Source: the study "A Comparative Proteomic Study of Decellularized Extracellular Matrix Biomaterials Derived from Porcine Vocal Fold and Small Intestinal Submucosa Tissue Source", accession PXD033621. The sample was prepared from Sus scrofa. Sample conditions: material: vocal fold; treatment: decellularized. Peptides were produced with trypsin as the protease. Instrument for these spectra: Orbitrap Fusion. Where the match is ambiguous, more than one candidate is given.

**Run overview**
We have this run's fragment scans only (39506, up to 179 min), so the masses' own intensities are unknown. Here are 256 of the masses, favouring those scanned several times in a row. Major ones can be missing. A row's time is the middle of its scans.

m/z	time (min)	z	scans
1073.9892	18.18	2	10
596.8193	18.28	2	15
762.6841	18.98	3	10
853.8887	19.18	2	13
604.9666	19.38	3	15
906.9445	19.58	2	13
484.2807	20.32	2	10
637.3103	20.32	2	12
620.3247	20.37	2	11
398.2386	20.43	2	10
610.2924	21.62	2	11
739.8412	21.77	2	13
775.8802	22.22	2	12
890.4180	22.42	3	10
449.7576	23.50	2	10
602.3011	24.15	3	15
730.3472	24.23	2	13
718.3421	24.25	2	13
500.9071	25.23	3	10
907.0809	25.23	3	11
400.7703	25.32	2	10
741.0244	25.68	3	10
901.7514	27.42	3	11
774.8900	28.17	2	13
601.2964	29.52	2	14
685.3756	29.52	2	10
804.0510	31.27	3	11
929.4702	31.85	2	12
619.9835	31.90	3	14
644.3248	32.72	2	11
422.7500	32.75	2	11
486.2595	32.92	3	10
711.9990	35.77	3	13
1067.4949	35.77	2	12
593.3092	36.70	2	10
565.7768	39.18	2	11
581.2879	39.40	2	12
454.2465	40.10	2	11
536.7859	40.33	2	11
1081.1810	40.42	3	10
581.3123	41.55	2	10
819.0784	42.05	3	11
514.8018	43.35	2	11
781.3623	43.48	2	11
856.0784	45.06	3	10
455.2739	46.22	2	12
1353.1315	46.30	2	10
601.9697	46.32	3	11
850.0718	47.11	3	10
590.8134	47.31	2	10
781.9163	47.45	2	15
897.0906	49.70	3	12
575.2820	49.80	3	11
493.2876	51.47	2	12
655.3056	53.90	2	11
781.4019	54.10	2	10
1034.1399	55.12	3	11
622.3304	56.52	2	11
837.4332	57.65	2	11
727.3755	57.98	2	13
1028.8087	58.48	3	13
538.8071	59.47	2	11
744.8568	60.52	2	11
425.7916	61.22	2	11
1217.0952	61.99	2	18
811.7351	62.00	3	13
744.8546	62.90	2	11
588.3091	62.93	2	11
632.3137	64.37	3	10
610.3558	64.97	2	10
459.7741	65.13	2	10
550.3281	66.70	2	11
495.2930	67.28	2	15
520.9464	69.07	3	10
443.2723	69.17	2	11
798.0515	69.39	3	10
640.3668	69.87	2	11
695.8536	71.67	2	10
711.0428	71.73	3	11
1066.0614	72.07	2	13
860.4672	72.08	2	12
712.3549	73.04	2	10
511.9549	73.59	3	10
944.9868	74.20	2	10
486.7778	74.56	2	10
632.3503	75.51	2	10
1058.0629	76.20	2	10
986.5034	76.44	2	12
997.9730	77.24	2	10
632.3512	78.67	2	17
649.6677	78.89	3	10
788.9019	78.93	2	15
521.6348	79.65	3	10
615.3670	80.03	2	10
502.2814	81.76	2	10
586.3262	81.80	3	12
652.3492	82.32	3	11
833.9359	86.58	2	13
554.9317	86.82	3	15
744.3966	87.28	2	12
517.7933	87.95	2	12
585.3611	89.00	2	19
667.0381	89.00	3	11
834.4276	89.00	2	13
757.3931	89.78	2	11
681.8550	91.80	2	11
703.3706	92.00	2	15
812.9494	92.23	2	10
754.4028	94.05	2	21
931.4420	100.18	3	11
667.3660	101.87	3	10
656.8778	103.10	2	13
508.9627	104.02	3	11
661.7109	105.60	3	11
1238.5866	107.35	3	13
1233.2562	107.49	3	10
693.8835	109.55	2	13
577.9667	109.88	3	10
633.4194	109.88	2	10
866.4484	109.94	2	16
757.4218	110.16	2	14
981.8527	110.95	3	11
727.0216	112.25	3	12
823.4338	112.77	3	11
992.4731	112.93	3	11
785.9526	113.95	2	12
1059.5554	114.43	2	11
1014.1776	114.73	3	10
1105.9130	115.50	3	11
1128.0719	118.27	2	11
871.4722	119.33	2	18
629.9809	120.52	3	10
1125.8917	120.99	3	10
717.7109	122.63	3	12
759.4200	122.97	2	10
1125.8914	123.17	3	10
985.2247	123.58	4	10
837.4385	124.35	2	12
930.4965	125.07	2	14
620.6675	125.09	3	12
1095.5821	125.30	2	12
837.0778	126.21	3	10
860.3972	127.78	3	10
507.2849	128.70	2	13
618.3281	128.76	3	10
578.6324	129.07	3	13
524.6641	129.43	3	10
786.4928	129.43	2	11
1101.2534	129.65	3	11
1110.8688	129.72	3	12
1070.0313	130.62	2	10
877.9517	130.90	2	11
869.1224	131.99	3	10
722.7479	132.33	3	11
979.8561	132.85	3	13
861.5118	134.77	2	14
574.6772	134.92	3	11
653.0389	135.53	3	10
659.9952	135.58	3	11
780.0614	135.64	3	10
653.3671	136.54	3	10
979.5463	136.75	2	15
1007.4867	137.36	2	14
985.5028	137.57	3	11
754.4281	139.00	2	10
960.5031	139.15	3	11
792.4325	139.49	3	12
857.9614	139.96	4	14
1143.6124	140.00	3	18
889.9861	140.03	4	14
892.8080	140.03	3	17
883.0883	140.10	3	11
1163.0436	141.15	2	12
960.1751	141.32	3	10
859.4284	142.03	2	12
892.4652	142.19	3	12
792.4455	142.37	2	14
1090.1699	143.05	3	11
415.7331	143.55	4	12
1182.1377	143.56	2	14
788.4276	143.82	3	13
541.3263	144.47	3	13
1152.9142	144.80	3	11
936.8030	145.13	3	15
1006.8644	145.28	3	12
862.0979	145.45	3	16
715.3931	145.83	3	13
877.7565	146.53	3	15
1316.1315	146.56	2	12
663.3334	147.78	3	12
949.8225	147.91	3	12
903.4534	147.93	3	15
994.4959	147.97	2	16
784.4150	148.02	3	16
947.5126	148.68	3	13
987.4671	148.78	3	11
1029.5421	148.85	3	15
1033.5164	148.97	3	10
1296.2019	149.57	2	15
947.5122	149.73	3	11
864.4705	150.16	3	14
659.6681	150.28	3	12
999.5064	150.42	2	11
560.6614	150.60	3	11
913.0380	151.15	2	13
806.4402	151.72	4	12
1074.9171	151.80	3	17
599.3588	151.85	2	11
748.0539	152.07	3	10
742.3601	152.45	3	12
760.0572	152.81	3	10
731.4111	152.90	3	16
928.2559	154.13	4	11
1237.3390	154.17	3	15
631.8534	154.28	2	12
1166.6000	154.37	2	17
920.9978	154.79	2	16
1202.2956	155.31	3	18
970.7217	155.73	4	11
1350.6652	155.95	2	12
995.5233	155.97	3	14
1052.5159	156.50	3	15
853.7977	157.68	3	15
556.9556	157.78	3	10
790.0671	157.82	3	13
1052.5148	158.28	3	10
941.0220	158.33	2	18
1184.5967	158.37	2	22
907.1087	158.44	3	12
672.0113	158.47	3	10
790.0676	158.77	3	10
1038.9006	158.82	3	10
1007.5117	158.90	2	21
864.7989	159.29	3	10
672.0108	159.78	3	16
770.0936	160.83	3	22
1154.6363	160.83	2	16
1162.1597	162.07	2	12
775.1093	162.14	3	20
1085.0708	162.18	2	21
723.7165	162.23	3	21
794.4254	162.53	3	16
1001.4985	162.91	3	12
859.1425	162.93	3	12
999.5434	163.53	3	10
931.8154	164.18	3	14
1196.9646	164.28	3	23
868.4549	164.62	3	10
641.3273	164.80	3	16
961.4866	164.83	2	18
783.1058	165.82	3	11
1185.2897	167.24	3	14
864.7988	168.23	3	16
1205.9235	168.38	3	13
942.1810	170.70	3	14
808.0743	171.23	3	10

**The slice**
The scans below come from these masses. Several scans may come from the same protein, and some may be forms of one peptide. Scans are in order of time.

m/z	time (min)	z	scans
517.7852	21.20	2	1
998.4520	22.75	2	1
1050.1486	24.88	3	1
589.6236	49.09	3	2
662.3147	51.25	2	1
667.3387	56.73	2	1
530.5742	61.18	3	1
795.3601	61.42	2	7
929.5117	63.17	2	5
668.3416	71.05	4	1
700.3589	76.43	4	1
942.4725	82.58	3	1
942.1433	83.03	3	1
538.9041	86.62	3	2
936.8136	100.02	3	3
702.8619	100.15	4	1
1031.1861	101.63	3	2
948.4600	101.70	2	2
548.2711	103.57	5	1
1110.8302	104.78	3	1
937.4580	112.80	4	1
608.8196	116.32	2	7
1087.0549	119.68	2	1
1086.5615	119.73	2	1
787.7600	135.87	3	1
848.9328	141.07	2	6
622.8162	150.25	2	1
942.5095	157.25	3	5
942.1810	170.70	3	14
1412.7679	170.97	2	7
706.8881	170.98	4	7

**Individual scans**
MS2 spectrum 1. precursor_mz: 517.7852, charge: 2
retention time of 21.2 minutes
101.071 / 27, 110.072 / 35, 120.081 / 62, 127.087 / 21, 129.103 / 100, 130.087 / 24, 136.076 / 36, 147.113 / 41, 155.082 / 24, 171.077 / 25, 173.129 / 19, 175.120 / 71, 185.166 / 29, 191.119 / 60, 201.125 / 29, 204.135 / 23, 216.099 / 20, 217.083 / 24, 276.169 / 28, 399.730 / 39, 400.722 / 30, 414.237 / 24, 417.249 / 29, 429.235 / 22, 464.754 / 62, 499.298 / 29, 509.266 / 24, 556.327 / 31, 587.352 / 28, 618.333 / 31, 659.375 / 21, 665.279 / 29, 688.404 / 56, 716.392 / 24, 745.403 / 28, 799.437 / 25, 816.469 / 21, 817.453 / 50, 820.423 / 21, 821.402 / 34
Peak assignments:
ion	m/z
y1	147.11
y5	417.25
y7	587.35
y8	688.40
y9	816.47
b6	618.33
y1-H2O	129.10
y1-NH3	130.09
y2-NH3	201.13
y6-NH3	499.30
y9-NH3	799.44
y9-H2O 2+	399.73
a2	191.12
precursor-NH3 2+	509.27
Imm-Q	101.07
Imm-F	120.08
Matches:
1) AFQTAVAAGAK (prob. 0.99)

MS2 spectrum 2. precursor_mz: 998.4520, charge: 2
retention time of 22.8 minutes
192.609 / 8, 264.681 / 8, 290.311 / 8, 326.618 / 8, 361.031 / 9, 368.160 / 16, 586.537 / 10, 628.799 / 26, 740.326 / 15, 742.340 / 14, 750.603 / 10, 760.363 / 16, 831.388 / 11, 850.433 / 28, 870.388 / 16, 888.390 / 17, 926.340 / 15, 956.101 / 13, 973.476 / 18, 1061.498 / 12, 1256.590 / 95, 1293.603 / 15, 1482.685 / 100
Peak assignments:
ion	m/z
y8	760.36
y9	831.39
y11	973.48
y14	1256.59
y14 2+	628.80
y16	1482.69
y18 2+	870.39
b8	740.33
y8-H2O	742.34
b5-H2O	368.16
Matches:
1) GAAGEQPEPGEAAAGGAAEEAR (prob. 0.90)

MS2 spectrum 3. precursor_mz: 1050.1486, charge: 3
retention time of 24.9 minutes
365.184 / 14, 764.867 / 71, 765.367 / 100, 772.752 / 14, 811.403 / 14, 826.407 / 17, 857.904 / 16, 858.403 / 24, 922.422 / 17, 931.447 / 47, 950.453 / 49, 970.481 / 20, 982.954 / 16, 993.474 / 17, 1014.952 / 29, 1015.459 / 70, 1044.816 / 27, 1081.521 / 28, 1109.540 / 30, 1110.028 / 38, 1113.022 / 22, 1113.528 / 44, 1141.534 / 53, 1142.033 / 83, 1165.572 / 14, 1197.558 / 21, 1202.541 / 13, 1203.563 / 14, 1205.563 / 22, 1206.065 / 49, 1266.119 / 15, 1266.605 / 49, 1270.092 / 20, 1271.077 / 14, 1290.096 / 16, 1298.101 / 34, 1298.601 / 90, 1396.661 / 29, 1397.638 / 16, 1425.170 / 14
Peak assignments:
ion	m/z
y15 2+	764.87
y17 2+	857.90
y18 2+	922.42
y20 2+	1014.95
y22 2+	1113.02
y23 2+	1141.53
y24 2+	1205.56
y26 2+	1298.10
y10-NH3	1015.46
y23-CH4SO 2+	1109.54
y15 2+ M+1	765.37
y17 2+ M+1	858.40
y22 2+ M+1	1113.53
y23 2+ M+1	1142.03
y24 2+ M+1	1206.07
y26 2+ M+1	1298.60
Matches:
1) GDQGPVGQQGPVGQEGEP[Oxidation]GRP[Oxidation]GSP[Oxidation]GLP[Oxidation]GM[Oxidation]P[Oxidation]GR (prob. 0.35)
2) other (prob. 0.65)

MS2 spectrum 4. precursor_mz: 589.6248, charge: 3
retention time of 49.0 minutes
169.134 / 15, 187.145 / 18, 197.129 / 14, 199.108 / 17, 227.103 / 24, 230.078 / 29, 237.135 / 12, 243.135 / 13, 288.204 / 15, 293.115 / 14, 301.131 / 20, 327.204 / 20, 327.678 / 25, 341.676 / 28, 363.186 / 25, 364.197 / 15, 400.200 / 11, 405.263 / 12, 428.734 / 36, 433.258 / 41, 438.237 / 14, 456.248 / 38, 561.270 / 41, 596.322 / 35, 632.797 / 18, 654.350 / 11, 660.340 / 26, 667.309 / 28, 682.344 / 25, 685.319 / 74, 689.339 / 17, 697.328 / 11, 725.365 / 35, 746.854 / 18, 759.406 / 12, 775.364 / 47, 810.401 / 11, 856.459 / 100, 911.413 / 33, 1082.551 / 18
Peak assignments:
ion	m/z
y4	561.27
y5	660.34
y6	759.41
y7	856.46
y7 2+	428.73
y9	1082.55
b3	230.08
b7	685.32
b9	911.41
y2-H2O	243.14
b7-H2O	667.31
int PV-CO	169.13
int PV	197.13
int PT	199.11
int EP	227.10
int VH	237.14
int YE	293.12
int HY	301.13
int PTK	327.20
int VHY	400.20
int PVVH	433.26
int PTKE	456.25
int PVVHY	596.32
int PTKEPE	682.34
int PVVHYE	725.37
Matches:
1) GGDPTKEPEPVVHYEI (prob. 0.90)

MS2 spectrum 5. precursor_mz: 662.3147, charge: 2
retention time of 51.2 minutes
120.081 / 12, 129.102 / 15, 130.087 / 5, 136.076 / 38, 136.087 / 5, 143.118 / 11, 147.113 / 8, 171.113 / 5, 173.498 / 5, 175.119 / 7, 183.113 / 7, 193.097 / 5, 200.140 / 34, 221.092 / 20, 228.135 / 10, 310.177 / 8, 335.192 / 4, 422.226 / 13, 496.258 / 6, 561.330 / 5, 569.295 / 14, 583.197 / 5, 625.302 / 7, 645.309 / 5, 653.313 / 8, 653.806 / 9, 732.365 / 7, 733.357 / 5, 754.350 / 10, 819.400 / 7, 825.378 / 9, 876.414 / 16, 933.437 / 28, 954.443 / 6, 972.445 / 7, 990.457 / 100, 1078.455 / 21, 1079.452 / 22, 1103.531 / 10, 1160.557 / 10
Peak assignments:
ion	m/z
y1	147.11
y3	335.19
y4	422.23
y5	569.30
y6	732.37
y7	819.40
y8	876.41
y9	933.44
y10	990.46
y11	1103.53
y12	1160.56
b2	221.09
y1-H2O	129.10
y1-NH3	130.09
y10-H2O	972.45
a2	193.10
precursor-H2O 2+	653.31
precursor-NH3 2+	653.81
int GI-CO	143.12
int GI	171.11
int GIG	228.14
Imm-F	120.08
Imm-Y	136.08
Matches:
1) YGIGGGSYFSTSK (prob. 0.99)

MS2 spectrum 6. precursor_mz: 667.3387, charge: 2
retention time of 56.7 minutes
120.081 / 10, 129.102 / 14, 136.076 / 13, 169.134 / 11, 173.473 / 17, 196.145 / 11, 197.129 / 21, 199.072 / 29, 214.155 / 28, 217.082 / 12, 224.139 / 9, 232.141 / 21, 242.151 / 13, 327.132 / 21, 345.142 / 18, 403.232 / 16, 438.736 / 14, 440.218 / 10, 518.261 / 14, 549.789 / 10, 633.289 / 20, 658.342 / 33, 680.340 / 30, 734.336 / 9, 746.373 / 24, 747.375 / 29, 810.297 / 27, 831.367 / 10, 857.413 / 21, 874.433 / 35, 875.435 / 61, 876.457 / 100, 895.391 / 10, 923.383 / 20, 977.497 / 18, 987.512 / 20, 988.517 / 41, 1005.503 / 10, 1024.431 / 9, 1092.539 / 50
Peak assignments:
ion	m/z
y2	232.14
y6	680.34
y8	876.46
y8 2+	438.74
y9	1005.50
y10	1092.54
b2	242.15
b9	987.51
b2-H2O	224.14
b4-H2O	440.22
a2	214.16
precursor-H2O 2+	658.34
Imm-F	120.08
Matches:
1) QLSEPVSFVDGR (prob. 0.99)

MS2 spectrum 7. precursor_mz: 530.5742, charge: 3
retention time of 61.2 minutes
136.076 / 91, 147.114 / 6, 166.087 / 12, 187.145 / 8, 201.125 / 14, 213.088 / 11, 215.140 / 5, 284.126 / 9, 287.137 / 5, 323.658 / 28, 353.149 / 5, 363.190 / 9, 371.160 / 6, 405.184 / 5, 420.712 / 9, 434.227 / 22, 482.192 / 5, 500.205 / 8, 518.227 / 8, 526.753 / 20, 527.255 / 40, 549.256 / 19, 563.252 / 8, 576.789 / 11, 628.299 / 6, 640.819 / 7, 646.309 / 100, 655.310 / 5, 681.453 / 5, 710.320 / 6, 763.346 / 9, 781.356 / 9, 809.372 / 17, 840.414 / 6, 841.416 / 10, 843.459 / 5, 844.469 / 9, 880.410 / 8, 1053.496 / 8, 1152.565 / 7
Peak assignments:
ion	m/z
y1	147.11
y3	363.19
y4	434.23
y5	549.26
y6	646.31
y6 2+	323.66
y7	809.37
y8	880.41
b3	287.14
b5	563.25
b6	710.32
b7	781.36
y6-H2O	628.30
b7-H2O	763.35
int PD	213.09
int PDA	284.13
int PDAS	371.16
int PDASE	500.21
Imm-Y	136.08
Matches:
1) TGQEFFAYPDASEK (prob. 0.99)

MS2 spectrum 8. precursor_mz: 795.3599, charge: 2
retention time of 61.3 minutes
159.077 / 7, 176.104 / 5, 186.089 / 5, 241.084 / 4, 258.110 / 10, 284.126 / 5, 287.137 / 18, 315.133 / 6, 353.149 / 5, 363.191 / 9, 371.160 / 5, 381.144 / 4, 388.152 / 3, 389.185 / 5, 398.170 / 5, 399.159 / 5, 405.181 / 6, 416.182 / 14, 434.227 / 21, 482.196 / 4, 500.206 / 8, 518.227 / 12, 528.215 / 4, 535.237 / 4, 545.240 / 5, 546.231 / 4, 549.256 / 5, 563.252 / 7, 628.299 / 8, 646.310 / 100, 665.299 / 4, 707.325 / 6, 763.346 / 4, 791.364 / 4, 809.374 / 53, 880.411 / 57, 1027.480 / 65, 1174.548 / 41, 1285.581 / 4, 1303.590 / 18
Same neutral mass as scan 7, in a different charge state and at about the same time. Recurring here: scan 7's b3, b5, y3, y4, y5, y6, y7 and y8.
Peak assignments:
ion	m/z
y3	363.19
y4	434.23
y5	549.26
y6	646.31
y7	809.37
y8	880.41
y9	1027.48
y10	1174.55
y11	1303.59
b2	159.08
b3	287.14
b4	416.18
b5	563.25
y6-H2O	628.30
y7-H2O	791.36
y11-H2O	1285.58
y12-H2O 2+	707.33
b4-H2O	398.17
b4-NH3	399.16
b5-H2O	545.24
b7-H2O	763.35
int GQ	186.09
int QE	258.11
int PDA	284.13
int GQE	315.13
int PDAS	371.16
int QEF	405.18
int PDASE	500.21
Matches:
1) TGQEFFAYPDASEK (prob. 0.99)

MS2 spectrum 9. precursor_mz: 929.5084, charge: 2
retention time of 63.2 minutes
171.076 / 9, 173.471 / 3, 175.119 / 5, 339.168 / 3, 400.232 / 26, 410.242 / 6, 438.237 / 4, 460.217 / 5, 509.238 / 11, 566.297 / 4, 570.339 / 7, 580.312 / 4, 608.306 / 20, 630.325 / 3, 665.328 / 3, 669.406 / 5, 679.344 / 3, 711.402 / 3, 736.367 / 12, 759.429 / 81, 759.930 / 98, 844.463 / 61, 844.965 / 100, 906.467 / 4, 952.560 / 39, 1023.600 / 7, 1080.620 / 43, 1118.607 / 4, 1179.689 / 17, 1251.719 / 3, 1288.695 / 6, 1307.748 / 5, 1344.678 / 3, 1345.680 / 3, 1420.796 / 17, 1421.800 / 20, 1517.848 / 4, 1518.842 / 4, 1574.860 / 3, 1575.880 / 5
Peak assignments:
ion	m/z
y1	175.12
y3	400.23
y5	570.34
y6	669.41
y9	952.56
y10	1023.60
y11	1080.62
y12	1179.69
y14	1307.75
y15	1420.80
y16	1517.85
y16 2+	759.43
y17	1574.86
y18 2+	844.46
b5	438.24
b7	608.31
b8	679.34
b11	906.47
b15	1288.70
a5	410.24
a7	580.31
int P[Oxidation]G	171.08
int PP[Oxidation]GA	339.17
int P[Oxidation]GPP[Oxidation]GA	509.24
y16 2+ M+1	759.93
y18 2+ M+1	844.97
y15 M+1	1421.80
y16 M+1	1518.84
Matches:
1) GLP[Oxidation]GPP[Oxidation]GAVGAP[Oxidation]GIVGIPQR (prob. 0.75)
2) other (prob. 0.25)

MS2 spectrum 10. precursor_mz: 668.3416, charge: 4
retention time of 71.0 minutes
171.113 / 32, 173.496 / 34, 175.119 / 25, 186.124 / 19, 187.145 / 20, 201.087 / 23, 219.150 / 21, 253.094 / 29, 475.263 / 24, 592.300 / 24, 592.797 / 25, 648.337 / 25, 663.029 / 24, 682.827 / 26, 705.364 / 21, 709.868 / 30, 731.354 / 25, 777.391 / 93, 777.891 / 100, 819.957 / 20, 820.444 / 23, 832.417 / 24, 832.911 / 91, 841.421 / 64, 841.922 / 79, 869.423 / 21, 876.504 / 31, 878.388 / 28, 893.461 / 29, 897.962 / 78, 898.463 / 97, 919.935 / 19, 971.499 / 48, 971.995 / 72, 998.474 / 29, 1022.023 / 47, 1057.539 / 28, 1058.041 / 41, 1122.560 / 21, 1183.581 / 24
Peak assignments:
ion	m/z
y1	175.12
y5	475.26
y9	869.42
y10	998.47
y12	1183.58
y12 2+	592.30
y16 2+	777.39
y17 2+	841.42
y18 2+	897.96
y19 2+	971.50
y20 2+	1022.02
y21 2+	1057.54
y21 3+	705.36
b2	171.11
y17-H2O 2+	832.42
y17-NH3 2+	832.91
int GK	186.12
int AE	201.09
y12 2+ M+1	592.80
y16 2+ M+1	777.89
y17 2+ M+1	841.92
y18 2+ M+1	898.46
y19 2+ M+1	972.00
y21 2+ M+1	1058.04
Matches:
1) GLVSAEATFIQGAELGKEEAGHGATAR (prob. 0.90)

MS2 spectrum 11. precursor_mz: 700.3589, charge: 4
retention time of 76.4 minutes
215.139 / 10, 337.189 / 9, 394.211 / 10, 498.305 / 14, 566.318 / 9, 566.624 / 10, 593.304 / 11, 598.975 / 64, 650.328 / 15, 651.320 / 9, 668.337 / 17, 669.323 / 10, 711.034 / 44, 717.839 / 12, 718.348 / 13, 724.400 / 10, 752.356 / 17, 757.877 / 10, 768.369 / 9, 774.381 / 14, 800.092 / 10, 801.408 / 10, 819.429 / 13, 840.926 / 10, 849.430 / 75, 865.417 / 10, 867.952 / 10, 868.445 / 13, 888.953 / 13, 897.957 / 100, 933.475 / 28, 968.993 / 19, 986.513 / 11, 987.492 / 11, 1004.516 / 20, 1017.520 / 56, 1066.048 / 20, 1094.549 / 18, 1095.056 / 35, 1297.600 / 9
Peak assignments:
ion	m/z
y4	498.31
y14 2+	849.43
y14 3+	566.62
y15 2+	897.96
y15 3+	598.98
y17 2+	968.99
y18 2+	1017.52
y19 2+	1066.05
y19 3+	711.03
y20 2+	1094.55
y22 3+	800.09
b8	668.34
b11	933.48
b12	1004.52
y15-H2O 2+	888.95
b7-H2O	593.30
b8-H2O	650.33
b12-H2O	986.51
b12-NH3	987.49
int LT	215.14
int PPAA	337.19
y20 2+ M+1	1095.06
Matches:
1) GGQTGPLGPPAAPPSFRPEDELEHLTK (prob. 0.90)

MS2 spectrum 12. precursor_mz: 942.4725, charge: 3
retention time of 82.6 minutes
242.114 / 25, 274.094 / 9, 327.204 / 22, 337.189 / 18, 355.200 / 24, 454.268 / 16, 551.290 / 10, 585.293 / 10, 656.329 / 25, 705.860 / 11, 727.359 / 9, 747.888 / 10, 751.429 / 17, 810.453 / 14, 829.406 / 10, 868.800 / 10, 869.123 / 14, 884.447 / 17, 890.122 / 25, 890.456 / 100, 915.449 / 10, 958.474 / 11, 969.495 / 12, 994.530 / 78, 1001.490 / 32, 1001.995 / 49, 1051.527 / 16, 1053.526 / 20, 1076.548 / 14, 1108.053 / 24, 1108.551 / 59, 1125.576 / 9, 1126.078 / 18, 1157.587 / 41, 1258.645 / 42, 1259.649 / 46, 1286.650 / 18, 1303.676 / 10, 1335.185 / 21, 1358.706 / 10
Peak assignments:
ion	m/z
y5	585.29
y6	656.33
y7	727.36
y10	994.53
y11	1157.59
y12	1258.65
y14 2+	747.89
y19 2+	1001.49
y21 2+	1108.55
y25 2+	1286.65
y26 2+	1335.19
y26 3+	890.46
y19-CH4SO 2+	969.50
b22-H2O 2+	1076.55
int PGS	242.11
int PGSI	355.20
int PGSIV	454.27
y19 2+ M+1	1002.00
y12 M+1	1259.65
Matches:
1) GVPGSIVN[Deamidated]VSSM[Oxidation]VSHVTYPGLAAYSSTK (prob. 0.45)
2) other (prob. 0.55)

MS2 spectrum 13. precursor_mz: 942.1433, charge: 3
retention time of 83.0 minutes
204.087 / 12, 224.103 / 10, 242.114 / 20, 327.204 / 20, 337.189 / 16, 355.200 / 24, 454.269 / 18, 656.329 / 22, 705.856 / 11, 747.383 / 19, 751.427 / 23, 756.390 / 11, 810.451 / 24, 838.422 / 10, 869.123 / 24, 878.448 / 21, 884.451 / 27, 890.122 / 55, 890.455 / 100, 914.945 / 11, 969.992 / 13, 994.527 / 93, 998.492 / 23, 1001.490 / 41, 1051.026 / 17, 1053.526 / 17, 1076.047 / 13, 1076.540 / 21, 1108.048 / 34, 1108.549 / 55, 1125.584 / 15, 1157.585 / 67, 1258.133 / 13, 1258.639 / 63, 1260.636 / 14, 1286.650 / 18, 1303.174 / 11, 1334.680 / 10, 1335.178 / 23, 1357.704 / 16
Peak assignments:
ion	m/z
y6	656.33
y10	994.53
y11	1157.59
y12	1258.64
y13	1357.70
y19 2+	1001.49
y20 2+	1051.03
y21 2+	1108.05
y26 2+	1334.68
y26 3+	890.12
b22-H2O 2+	1076.05
b22-NH3 2+	1076.54
int PGS-H2O	224.10
int PGS	242.11
int IVN	327.20
int PGSI	355.20
int PGSIV	454.27
y26 3+ M+1	890.46
y21 2+ M+1	1108.55
y26 2+ M+1	1335.18
Matches:
1) GVPGSIVNVSSM[Oxidation]VSHVTYPGLAAYSSTK (prob. 0.90)

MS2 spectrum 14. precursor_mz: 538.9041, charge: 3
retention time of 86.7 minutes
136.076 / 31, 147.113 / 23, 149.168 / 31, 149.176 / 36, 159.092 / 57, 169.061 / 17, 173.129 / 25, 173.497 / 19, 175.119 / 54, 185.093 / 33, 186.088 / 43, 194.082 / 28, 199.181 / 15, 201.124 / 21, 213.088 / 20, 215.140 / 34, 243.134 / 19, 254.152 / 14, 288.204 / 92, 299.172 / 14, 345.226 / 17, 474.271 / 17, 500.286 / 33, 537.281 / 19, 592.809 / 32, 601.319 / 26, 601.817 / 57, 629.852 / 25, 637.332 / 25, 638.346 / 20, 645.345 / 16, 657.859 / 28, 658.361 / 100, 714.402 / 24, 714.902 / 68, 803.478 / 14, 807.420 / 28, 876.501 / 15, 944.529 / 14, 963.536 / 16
Peak assignments:
ion	m/z
y1	175.12
y2	288.20
y4	500.29
b2	213.09
a2	185.09
Imm-Y	136.08
Imm-W	159.09
Matches:
1) DPWYDWDHPDLR (prob. 0.90)

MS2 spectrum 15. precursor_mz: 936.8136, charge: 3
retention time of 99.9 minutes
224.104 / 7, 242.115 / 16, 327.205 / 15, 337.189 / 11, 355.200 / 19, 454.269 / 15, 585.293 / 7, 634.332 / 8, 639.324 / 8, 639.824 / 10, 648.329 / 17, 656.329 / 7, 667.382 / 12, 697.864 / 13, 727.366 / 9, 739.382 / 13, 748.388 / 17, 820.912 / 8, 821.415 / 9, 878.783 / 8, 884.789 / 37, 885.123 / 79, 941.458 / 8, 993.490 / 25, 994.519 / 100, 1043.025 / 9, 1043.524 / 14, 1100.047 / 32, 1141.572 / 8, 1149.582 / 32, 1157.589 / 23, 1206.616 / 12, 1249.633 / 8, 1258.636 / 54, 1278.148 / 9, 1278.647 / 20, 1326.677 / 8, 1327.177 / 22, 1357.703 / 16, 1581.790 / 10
Compared with scan 13, this peptide measures about 15.99 Da lighter. Shared peaks include scan 13's y6, y10, y11, y12 and y13. Shifted by that mass, divided by the ion's charge: scan 13's y19 2+ to 993.49, y20 2+ to 1043.03, y21 2+ to 1100.05, y26 2+ to 1326.68, y26 3+ to 884.79.
Peak assignments:
ion	m/z
y5	585.29
y6	656.33
y7	727.37
y10	994.52
y11	1157.59
y12	1258.64
y13	1357.70
y15	1581.79
y19 2+	993.49
y20 2+	1043.03
y21 2+	1100.05
y22 2+	1149.58
y24 2+	1249.63
y25 2+	1278.15
y26 2+	1326.68
y26 3+	884.79
y18-NH3 2+	941.46
int PGS-H2O	224.10
int PGS	242.12
int IVN	327.21
int PGSI	355.20
int PGSIV	454.27
y26 3+ M+1	885.12
y20 2+ M+1	1043.52
y25 2+ M+1	1278.65
y26 2+ M+1	1327.18
Matches:
1) GVPGSIVNVSSMVSHVTYPGLAAYSSTK (prob. 0.99)

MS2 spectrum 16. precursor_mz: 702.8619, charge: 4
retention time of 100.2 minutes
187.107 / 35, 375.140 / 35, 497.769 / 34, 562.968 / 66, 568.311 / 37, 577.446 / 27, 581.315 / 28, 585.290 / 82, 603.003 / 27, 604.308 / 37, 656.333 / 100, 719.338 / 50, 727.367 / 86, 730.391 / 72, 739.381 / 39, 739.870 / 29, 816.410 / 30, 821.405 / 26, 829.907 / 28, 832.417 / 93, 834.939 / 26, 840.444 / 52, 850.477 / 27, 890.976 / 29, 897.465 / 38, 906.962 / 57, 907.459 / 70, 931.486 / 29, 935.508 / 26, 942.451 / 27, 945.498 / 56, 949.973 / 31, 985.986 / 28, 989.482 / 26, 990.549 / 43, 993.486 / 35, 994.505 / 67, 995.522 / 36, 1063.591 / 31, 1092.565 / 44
The same neutral mass as scan 15, in a different charge state and at about the same time. Shared peaks include scan 15's y5, y6, y7, y10 and y19 2+.
Peak assignments:
ion	m/z
y5	585.29
y6	656.33
y7	727.37
y8	840.44
y9	897.47
y10	994.51
y10 2+	497.77
y18 2+	949.97
y19 2+	993.49
y14-NH3 2+	739.38
y16-NH3 2+	832.42
int PGSIVN	568.31
Matches:
1) GVPGSIVNVSSMVSHVTYPGLAAYSSTK (prob. 0.90)

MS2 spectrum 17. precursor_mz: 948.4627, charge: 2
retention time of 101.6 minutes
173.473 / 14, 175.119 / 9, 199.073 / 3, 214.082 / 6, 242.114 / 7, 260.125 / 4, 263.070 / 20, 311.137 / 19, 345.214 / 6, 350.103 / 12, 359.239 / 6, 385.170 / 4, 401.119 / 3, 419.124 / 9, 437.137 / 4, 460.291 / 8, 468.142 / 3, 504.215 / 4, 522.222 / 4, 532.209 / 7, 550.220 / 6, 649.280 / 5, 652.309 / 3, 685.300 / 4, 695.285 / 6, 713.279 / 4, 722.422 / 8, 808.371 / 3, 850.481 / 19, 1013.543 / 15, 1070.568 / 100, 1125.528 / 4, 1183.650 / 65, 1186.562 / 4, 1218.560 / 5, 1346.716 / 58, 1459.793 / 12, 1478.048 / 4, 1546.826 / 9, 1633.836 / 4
Peak assignments:
ion	m/z
y1	175.12
y3	359.24
y4	460.29
y6	722.42
y7	850.48
y8	1013.54
y9	1070.57
y10	1183.65
y11	1346.72
y12	1459.79
y13	1546.83
b2	263.07
b3	350.10
b4	437.14
b5	550.22
b6	713.28
b2-CH4SO	199.07
b4-H2O	419.12
b5-H2O	532.21
a5	522.22
Matches:
1) M[Oxidation]DSSLYLGYQYVTALR (prob. 0.99)

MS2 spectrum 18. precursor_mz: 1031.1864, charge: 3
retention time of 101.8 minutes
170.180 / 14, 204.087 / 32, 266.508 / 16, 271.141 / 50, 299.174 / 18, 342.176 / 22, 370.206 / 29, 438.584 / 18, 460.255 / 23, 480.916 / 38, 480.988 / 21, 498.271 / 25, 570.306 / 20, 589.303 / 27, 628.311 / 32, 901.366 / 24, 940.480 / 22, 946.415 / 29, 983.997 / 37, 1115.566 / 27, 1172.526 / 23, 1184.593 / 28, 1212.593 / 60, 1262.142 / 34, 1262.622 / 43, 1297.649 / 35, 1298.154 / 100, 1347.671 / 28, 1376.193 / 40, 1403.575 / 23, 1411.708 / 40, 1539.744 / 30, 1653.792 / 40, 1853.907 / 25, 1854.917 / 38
Peak assignments:
ion	m/z
y4	460.26
y5	589.30
y8	940.48
y16	1653.79
y19 2+	984.00
y23 2+	1212.59
y24 2+	1262.14
y25 2+	1297.65
b3	271.14
b4	342.18
b6	498.27
b19	1853.91
int AGVA	299.17
y25 2+ M+1	1298.15
b19 M+1	1854.92
Matches:
1) AAQAGVAVGDWVLSIDGENAGGLTHIEAQNK (prob. 0.90)

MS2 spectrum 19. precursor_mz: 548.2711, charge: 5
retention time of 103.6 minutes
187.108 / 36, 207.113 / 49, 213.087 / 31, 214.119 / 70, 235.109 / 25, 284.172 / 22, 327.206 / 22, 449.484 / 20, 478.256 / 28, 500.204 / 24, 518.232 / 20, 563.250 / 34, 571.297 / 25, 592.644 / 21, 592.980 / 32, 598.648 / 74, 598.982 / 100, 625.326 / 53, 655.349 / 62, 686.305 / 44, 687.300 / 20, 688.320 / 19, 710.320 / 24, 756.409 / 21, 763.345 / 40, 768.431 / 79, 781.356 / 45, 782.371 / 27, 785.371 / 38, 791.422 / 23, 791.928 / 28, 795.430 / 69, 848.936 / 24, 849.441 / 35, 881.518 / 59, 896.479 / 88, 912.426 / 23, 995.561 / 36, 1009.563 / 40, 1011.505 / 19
Against scan 7, this peptide measures about 1147.62 Da heavier. Shared peaks include that scan's b5, b6 and b7.
Peak assignments:
ion	m/z
y2	284.17
y4	478.26
y5	625.33
y7	795.43
y8	896.48
y9	1009.56
y14 2+	791.42
y15 2+	848.94
y16 3+	598.65
b5	563.25
b6	710.32
b7	781.36
b7-H2O	763.35
b16-H2O 2+	912.43
int PDASE	500.20
int PDASEK[Carboxymethyl]	686.31
y16 3+ M+1	598.98
y14 2+ M+1	791.93
y15 2+ M+1	849.44
Matches:
1) TGQEFFAYPDASEK[Carboxymethyl]VLTGLFGHHK (prob. 0.70)
2) other (prob. 0.30)

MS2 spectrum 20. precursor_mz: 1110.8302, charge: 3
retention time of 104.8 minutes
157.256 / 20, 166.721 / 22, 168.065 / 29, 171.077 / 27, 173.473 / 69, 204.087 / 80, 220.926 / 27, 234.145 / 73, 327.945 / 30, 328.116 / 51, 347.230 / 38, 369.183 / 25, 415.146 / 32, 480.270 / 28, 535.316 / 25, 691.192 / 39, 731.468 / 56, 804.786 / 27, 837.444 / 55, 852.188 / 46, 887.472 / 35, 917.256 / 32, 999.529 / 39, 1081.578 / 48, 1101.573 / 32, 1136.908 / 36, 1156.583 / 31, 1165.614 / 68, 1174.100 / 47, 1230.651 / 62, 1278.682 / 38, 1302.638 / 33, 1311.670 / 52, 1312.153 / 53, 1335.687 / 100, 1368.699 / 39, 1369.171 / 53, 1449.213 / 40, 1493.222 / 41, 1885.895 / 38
Peak assignments:
ion	m/z
y2	234.15
y3	347.23
y7	731.47
y14	1278.68
y15	1335.69
y19 2+	887.47
y22 2+	1081.58
y24 2+	1174.10
y25 2+	1230.65
y21-NH3 2+	999.53
y23-NH3 2+	1101.57
y24-NH3 2+	1165.61
y26-NH3 2+	1302.64
b3-H2O	328.12
b4-H2O	415.15
b6-H2O	691.19
b7-H2O	852.19
Matches:
1) ESESC[Carboxymethyl]DC[Carboxymethyl]LQGFQLTHSLGGGTGSGMGTLLISK isolated at M+1 (prob. 0.60)
2) ESESC[Carboxymethyl]DC[Carboxymethyl]LQ[Deamidated]GFQLTHSLGGGTGSGMGTLLISK (prob. 0.20)
3) ESESC[Carboxymethyl]DC[Carboxymethyl]LQGFQ[Deamidated]LTHSLGGGTGSGMGTLLISK (prob. 0.10)

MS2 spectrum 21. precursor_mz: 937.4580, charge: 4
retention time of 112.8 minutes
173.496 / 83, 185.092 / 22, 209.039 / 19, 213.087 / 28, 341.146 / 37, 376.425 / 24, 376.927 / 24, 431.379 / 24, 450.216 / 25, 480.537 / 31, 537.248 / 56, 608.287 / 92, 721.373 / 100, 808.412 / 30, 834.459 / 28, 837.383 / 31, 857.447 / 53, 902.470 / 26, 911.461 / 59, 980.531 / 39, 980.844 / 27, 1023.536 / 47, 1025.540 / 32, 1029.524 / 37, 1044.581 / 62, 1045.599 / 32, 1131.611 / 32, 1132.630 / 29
Peak assignments: nothing assigned
Matches: none found

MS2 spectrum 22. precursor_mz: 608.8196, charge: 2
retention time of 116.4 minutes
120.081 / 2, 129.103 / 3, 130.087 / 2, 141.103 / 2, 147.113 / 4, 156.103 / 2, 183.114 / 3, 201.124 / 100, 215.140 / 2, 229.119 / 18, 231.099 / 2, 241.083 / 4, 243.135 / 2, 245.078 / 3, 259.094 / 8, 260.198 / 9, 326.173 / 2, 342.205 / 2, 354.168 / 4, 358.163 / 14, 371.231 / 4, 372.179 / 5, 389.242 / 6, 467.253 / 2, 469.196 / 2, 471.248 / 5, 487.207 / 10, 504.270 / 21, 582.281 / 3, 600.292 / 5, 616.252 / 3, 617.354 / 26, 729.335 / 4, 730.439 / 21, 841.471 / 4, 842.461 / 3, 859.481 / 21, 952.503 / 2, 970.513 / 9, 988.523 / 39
Peak assignments:
ion	m/z
y1	147.11
y2	260.20
y3	389.24
y4	504.27
y5	617.35
y6	730.44
y7	859.48
y8	988.52
b2	229.12
b3	358.16
b4	487.21
b5	600.29
y1-H2O	129.10
y1-NH3	130.09
y3-H2O	371.23
y7-H2O	841.47
y7-NH3	842.46
y8-H2O	970.51
b4-H2O	469.20
b5-H2O	582.28
a2	201.12
int IE-CO	215.14
int EE-CO	231.10
int EE-H2O	241.08
int IE	243.14
int DE	245.08
int EE	259.09
int IID	342.21
int IEE-H2O	354.17
int IEE	372.18
int EIID	471.25
Matches:
1) DIEEIIDELK (prob. 0.99)

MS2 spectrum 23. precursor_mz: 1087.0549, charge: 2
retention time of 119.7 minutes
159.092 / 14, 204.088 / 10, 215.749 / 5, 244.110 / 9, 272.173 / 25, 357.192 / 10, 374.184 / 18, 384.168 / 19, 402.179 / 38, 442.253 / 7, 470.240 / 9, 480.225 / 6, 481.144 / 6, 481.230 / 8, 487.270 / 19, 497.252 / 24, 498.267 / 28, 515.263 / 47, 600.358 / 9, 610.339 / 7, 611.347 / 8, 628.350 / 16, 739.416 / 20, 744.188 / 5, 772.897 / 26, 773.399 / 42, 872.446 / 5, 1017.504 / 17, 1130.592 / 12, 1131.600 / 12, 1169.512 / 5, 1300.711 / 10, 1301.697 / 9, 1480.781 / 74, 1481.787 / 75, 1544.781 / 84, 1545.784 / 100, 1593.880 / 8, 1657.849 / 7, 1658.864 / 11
Peak assignments:
ion	m/z
y2	272.17
y4	498.27
y5	611.35
y6	739.42
y8	1017.50
y9	1130.59
y11	1300.71
y13	1544.78
y13 2+	772.90
y14	1657.85
b4	402.18
b5	515.26
b6	628.35
b8	872.45
y13-CH4SO	1480.78
y14-CH4SO	1593.88
b4-H2O	384.17
b5-H2O	497.25
b6-H2O	610.34
a4	374.18
a5	487.27
int GW	244.11
int GWI	357.19
Imm-W	159.09
y13 2+ M+1	773.40
y9 M+1	1131.60
y13-CH4SO M+1	1481.79
y13 M+1	1545.78
y14 M+1	1658.86
Matches:
1) SAGWIIPM[Oxidation]GLLYDQLPEPR isolated at M+1 (prob. 0.85)
2) other (prob. 0.15)

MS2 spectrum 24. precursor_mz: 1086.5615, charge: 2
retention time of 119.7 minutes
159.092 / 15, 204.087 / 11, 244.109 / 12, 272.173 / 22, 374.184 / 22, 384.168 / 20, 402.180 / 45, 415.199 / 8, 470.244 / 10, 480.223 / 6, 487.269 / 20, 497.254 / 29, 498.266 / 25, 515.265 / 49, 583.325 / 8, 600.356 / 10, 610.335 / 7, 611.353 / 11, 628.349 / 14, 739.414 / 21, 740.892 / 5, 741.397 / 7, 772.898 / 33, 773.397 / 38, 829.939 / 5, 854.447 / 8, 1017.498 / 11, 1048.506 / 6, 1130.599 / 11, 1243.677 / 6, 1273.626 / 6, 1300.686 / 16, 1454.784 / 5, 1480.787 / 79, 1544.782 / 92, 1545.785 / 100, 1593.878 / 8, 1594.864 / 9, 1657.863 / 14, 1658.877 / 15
Peak assignments:
ion	m/z
y2	272.17
y4	498.27
y5	611.35
y6	739.41
y7	854.45
y8	1017.50
y9	1130.60
y10	1243.68
y11	1300.69
y13	1544.78
y13 2+	772.90
y14	1657.86
b4	402.18
b5	515.27
b6	628.35
y13-CH4SO	1480.79
y14-CH4SO	1593.88
b4-H2O	384.17
b5-H2O	497.25
b6-H2O	610.34
a4	374.18
a5	487.27
a6	600.36
int GW	244.11
Imm-W	159.09
y13 2+ M+1	773.40
y13 M+1	1545.79
y14 M+1	1658.88
Matches:
1) SAGWIIPM[Oxidation]GLLYDQLPEPR (prob. 0.99)

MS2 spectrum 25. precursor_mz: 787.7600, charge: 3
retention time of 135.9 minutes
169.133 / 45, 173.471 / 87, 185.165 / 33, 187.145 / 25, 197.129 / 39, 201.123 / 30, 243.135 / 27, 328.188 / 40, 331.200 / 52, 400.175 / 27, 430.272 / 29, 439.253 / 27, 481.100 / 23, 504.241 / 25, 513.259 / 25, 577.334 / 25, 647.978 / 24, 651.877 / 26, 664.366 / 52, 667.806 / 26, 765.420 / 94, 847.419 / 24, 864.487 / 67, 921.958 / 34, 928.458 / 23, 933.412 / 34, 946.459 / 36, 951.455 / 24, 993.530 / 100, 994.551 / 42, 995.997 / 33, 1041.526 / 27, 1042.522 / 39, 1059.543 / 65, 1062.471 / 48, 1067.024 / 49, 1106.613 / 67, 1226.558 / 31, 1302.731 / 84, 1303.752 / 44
Peak assignments:
ion	m/z
y3	331.20
y4	430.27
y5	577.33
y6	664.37
y7	765.42
y8	864.49
y9	993.53
y10	1106.61
y12	1302.73
y12 2+	651.88
b3	328.19
b9	946.46
b10	1059.54
b9-H2O	928.46
b10-H2O	1041.53
a2	185.17
int PV-CO	169.13
int PV	197.13
int LS	201.12
int IE	243.14
Matches:
1) LVDMLSETGLPVIEVTSFVSPK (prob. 0.99)

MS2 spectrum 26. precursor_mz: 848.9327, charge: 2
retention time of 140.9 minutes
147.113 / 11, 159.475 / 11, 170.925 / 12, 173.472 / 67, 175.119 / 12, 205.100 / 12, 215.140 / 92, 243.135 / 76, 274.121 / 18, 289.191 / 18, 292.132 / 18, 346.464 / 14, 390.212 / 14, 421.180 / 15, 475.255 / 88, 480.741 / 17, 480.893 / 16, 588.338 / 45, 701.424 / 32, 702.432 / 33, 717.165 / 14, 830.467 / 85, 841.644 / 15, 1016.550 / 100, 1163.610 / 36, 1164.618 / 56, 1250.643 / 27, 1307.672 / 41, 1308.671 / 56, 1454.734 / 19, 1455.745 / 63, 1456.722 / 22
Peak assignments:
ion	m/z
y1	147.11
y3	289.19
y5	475.26
y6	588.34
y7	701.42
y8	830.47
y9	1016.55
y10	1163.61
y11	1250.64
y12	1307.67
y13	1454.73
b2	243.14
b3	390.21
a2	215.14
int FG	205.10
int FGS-H2O	274.12
int FGS	292.13
y12 M+1	1308.67
Matches:
1) LEFGSFWELIGEAAK (prob. 0.99)

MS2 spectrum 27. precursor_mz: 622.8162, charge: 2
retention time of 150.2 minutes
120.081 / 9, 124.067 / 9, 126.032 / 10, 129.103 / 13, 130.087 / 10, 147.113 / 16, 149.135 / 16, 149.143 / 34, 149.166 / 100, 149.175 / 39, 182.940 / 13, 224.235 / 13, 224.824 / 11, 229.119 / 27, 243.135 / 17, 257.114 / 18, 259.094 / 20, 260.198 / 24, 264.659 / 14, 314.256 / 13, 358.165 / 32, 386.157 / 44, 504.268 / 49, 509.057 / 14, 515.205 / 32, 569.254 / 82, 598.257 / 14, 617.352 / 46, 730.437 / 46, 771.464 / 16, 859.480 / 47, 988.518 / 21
Against scan 22, this peptide measures about 27.99 Da heavier. The peaks in common include scan 22's y1, y2, y4, y5, y6, y7 and y8. Shifted by that mass: scan 22's b2 to 257.11, b3 to 386.16, b4 to 515.21.
Peak assignments:
ion	m/z
y1	147.11
y2	260.20
y4	504.27
y5	617.35
y6	730.44
y7	859.48
y8	988.52
b2	257.11
b3	386.16
b4	515.21
y1-H2O	129.10
y1-NH3	130.09
a2	229.12
a3	358.17
int IE	243.14
int EE	259.09
Matches:
1) [Formyl]-DIEEIIDELK (prob. 0.90)

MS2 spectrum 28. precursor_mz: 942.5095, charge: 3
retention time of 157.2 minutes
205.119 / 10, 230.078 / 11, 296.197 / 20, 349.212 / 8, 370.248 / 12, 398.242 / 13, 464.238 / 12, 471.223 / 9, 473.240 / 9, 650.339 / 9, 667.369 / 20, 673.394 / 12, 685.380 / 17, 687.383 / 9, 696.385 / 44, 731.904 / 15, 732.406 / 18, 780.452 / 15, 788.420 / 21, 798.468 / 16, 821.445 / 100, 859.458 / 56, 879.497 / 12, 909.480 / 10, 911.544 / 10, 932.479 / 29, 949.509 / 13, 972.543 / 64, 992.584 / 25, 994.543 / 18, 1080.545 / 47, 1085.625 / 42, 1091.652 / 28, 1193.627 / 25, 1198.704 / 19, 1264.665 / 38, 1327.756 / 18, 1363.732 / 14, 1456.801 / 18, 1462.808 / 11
Peak assignments:
ion	m/z
y3	349.21
y4	464.24
y7	821.45
y8	949.51
y9	1080.55
y10	1193.63
y11	1264.67
y12	1363.73
b5	398.24
b10	879.50
b11	992.58
b12	1091.65
b16	1462.81
y8-NH3	932.48
a5	370.25
int N[Deamidated]N	230.08
int PFLD	473.24
Matches:
1) ALGGVGPVDLLVN[Deamidated]NAAVALMQPFLDTTK (prob. 0.50)
2) ALGGVGPVDLLVNN[Deamidated]AAVALMQPFLDTTK (prob. 0.35)

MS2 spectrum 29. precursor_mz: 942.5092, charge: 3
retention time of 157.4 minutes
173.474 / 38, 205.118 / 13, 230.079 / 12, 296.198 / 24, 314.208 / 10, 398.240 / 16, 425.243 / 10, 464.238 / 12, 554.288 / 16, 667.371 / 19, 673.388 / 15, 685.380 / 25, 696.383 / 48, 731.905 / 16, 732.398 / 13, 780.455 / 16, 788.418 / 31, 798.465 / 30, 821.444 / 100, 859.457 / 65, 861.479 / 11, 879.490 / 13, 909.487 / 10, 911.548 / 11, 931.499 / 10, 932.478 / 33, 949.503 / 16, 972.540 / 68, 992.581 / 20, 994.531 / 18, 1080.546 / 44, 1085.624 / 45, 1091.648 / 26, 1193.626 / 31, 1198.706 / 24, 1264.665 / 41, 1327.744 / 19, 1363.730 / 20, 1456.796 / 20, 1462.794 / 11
Peak assignments:
ion	m/z
y4	464.24
y7	821.44
y8	949.50
y9	1080.55
y10	1193.63
y11	1264.67
y12	1363.73
b5	398.24
b10	879.49
b11	992.58
b12	1091.65
b16	1462.79
y8-H2O	931.50
y8-NH3	932.48
b10-H2O	861.48
int PVDL	425.24
Matches:
1) ALGGVGPVDLLVN[Deamidated]NAAVALMQPFLDTTK (prob. 0.50)
2) ALGGVGPVDLLVNN[Deamidated]AAVALMQPFLDTTK (prob. 0.40)

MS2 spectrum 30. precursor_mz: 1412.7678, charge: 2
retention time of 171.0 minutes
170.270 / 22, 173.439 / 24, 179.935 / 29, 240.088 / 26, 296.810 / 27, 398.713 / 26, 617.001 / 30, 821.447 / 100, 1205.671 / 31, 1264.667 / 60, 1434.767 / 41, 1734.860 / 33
Peak assignments:
ion	m/z
y7	821.45
y11	1264.67
y13	1434.77
b13	1205.67
Matches:
1) ALGGVGPVDLLVNNAAVALMQPFLDTTK (prob. 0.60)
2) other (prob. 0.40)

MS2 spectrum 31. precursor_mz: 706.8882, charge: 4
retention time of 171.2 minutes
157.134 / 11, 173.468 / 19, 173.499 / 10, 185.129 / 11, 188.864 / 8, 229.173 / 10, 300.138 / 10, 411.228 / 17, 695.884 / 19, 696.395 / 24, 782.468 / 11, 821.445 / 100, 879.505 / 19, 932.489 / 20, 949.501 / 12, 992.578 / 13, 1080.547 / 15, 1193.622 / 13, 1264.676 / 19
Peak assignments:
ion	m/z
y7	821.45
y7 2+	411.23
y8	949.50
y9	1080.55
y10	1193.62
y11	1264.68
b2	185.13
b10	879.51
b11	992.58
y8-NH3	932.49
a2	157.13
Matches:
1) ALGGVGPVDLLVNNAAVALMQPFLDTTK (prob. 0.90)

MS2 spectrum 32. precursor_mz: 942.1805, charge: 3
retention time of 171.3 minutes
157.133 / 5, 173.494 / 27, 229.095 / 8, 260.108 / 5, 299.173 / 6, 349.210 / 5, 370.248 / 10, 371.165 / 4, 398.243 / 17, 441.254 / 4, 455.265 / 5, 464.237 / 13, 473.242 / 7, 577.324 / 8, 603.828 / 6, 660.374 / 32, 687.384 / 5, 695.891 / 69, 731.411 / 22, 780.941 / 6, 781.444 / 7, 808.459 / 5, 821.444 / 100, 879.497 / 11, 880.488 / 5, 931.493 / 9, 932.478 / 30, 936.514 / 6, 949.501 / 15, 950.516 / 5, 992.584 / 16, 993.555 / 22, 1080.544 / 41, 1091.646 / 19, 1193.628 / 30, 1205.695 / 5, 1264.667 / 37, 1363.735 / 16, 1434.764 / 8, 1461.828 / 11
The same neutral mass as scan 31, in a different charge state and at about the same time. Recurring here: scan 31's b10, b11, y7, y8, y9, y10 and y11.
Peak assignments:
ion	m/z
y3	349.21
y4	464.24
y5	577.32
y7	821.44
y8	949.50
y9	1080.54
y10	1193.63
y11	1264.67
y12	1363.74
y13	1434.76
b4	299.17
b5	398.24
b6	455.27
b10	879.50
b11	992.58
b12	1091.65
b13	1205.70
y8-H2O	931.49
y8-NH3	932.48
a2	157.13
a5	370.25
precursor-NH3 3+	936.51
int NN	229.10
int MQ	260.11
int PFLD	473.24
Matches:
1) ALGGVGPVDLLVNNAAVALMQPFLDTTK (prob. 0.99)

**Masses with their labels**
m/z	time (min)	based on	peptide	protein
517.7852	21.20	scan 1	AFQTAVAAGAK	HMGCL
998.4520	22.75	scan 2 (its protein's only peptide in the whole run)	GAAGEQPEPGEAAAGGAAEEAR	Golgi resident protein GCP60 (A0A8D1CQZ1) (rests on one peptide)
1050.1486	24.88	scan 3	GDQGPVGQQGPVGQEGEP[Oxidation]GRP[Oxidation]GSP[Oxidation]GLP[Oxidation]GM[Oxidation]P[Oxidation]GR (only a guess)	COL4A2, if the peptide is right
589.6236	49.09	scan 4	GGDPTKEPEPVVHYEI	NDUFB8
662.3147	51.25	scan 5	YGIGGGSYFSTSK	ZG16B
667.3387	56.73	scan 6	QLSEPVSFVDGR	CYP4B1
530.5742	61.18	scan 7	TGQEFFAYPDASEK	ZG16B
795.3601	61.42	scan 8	TGQEFFAYPDASEK	ZG16B
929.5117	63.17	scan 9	GLP[Oxidation]GPP[Oxidation]GAVGAP[Oxidation]GIVGIPQR (uncertain)	COL4A2, if the peptide is right
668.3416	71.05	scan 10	GLVSAEATFIQGAELGKEEAGHGATAR	Perilipin-4 (A0A8D1HU09)
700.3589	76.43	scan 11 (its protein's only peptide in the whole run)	GGQTGPLGPPAAPPSFRPEDELEHLTK	LPP (rests on one peptide)
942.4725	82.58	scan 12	GVPGSIVN[Deamidated]VSSM[Oxidation]VSHVTYPGLAAYSSTK (only a guess)	CBR2, if the peptide is right
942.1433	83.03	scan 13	GVPGSIVNVSSM[Oxidation]VSHVTYPGLAAYSSTK	CBR2
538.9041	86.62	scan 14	DPWYDWDHPDLR	NDUFB8
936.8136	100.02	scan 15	GVPGSIVNVSSMVSHVTYPGLAAYSSTK	CBR2
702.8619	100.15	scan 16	GVPGSIVNVSSMVSHVTYPGLAAYSSTK	CBR2
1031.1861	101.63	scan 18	AAQAGVAVGDWVLSIDGENAGGLTHIEAQNK	PDLIM7
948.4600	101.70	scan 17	M[Oxidation]DSSLYLGYQYVTALR	TF
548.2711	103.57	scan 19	TGQEFFAYPDASEK[Carboxymethyl]VLTGLFGHHK (uncertain)	ZG16B, if the peptide is right
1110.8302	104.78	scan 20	ESESC[Carboxymethyl]DC[Carboxymethyl]LQGFQLTHSLGGGTGSGMGTLLISK isolated at M+1 (uncertain)	Tubulin beta chain (P02554)
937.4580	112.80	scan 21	no label	-
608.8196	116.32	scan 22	DIEEIIDELK	NDUFV2
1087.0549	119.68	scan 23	SAGWIIPM[Oxidation]GLLYDQLPEPR isolated at M+1	TF
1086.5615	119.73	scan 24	SAGWIIPM[Oxidation]GLLYDQLPEPR	TF
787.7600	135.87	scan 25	LVDMLSETGLPVIEVTSFVSPK	HMGCL
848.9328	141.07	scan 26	LEFGSFWELIGEAAK	S100A14
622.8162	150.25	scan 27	[Formyl]-DIEEIIDELK	NDUFV2
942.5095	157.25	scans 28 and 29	ALGGVGPVDLLVN[Deamidated]NAAVALMQPFLDTTK (site uncertain)	CBR2
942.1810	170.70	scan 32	ALGGVGPVDLLVNNAAVALMQPFLDTTK	CBR2
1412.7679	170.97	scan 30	ALGGVGPVDLLVNNAAVALMQPFLDTTK (uncertain)	CBR2, if the peptide is right
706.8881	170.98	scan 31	ALGGVGPVDLLVNNAAVALMQPFLDTTK	CBR2

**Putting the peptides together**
- Scans 1 and 25: 2 peptides of hydroxymethylglutaryl-CoA lyase (HMGCL, I3LIL5). These scans cover residues 107-128 and 160-170 of its 373 residues.
- Scans 4 and 14: 2 peptides of NADH dehydrogenase [ubiquinone] 1 beta subcomplex subunit 8, mitochondrial (NDUFB8, F1RWL7). These scans cover residues 87-98 and 171-186 of its 186 residues.
- Scans 5, 7 and 8: 2 peptides of Zymogen granule protein 16B (ZG16B, A0A4X1VVM5). These scans cover residues 21-33 and 115-128 of its 169 residues. Scan 19 may belong here too.
- Scans 13, 15, 16, 28, 29, 31 and 32: 2 peptides of Carbonyl reductase [NADPH] 2 (CBR2, Q29529). These scans cover residues 70-97 and 126-153 of its 244 residues. Scans 12 and 30 may belong here too.
- Scans 17, 23 and 24: 2 peptides of Serotransferrin (TF, P09571). These scans cover residues 124-142 and 313-328 of its 696 residues.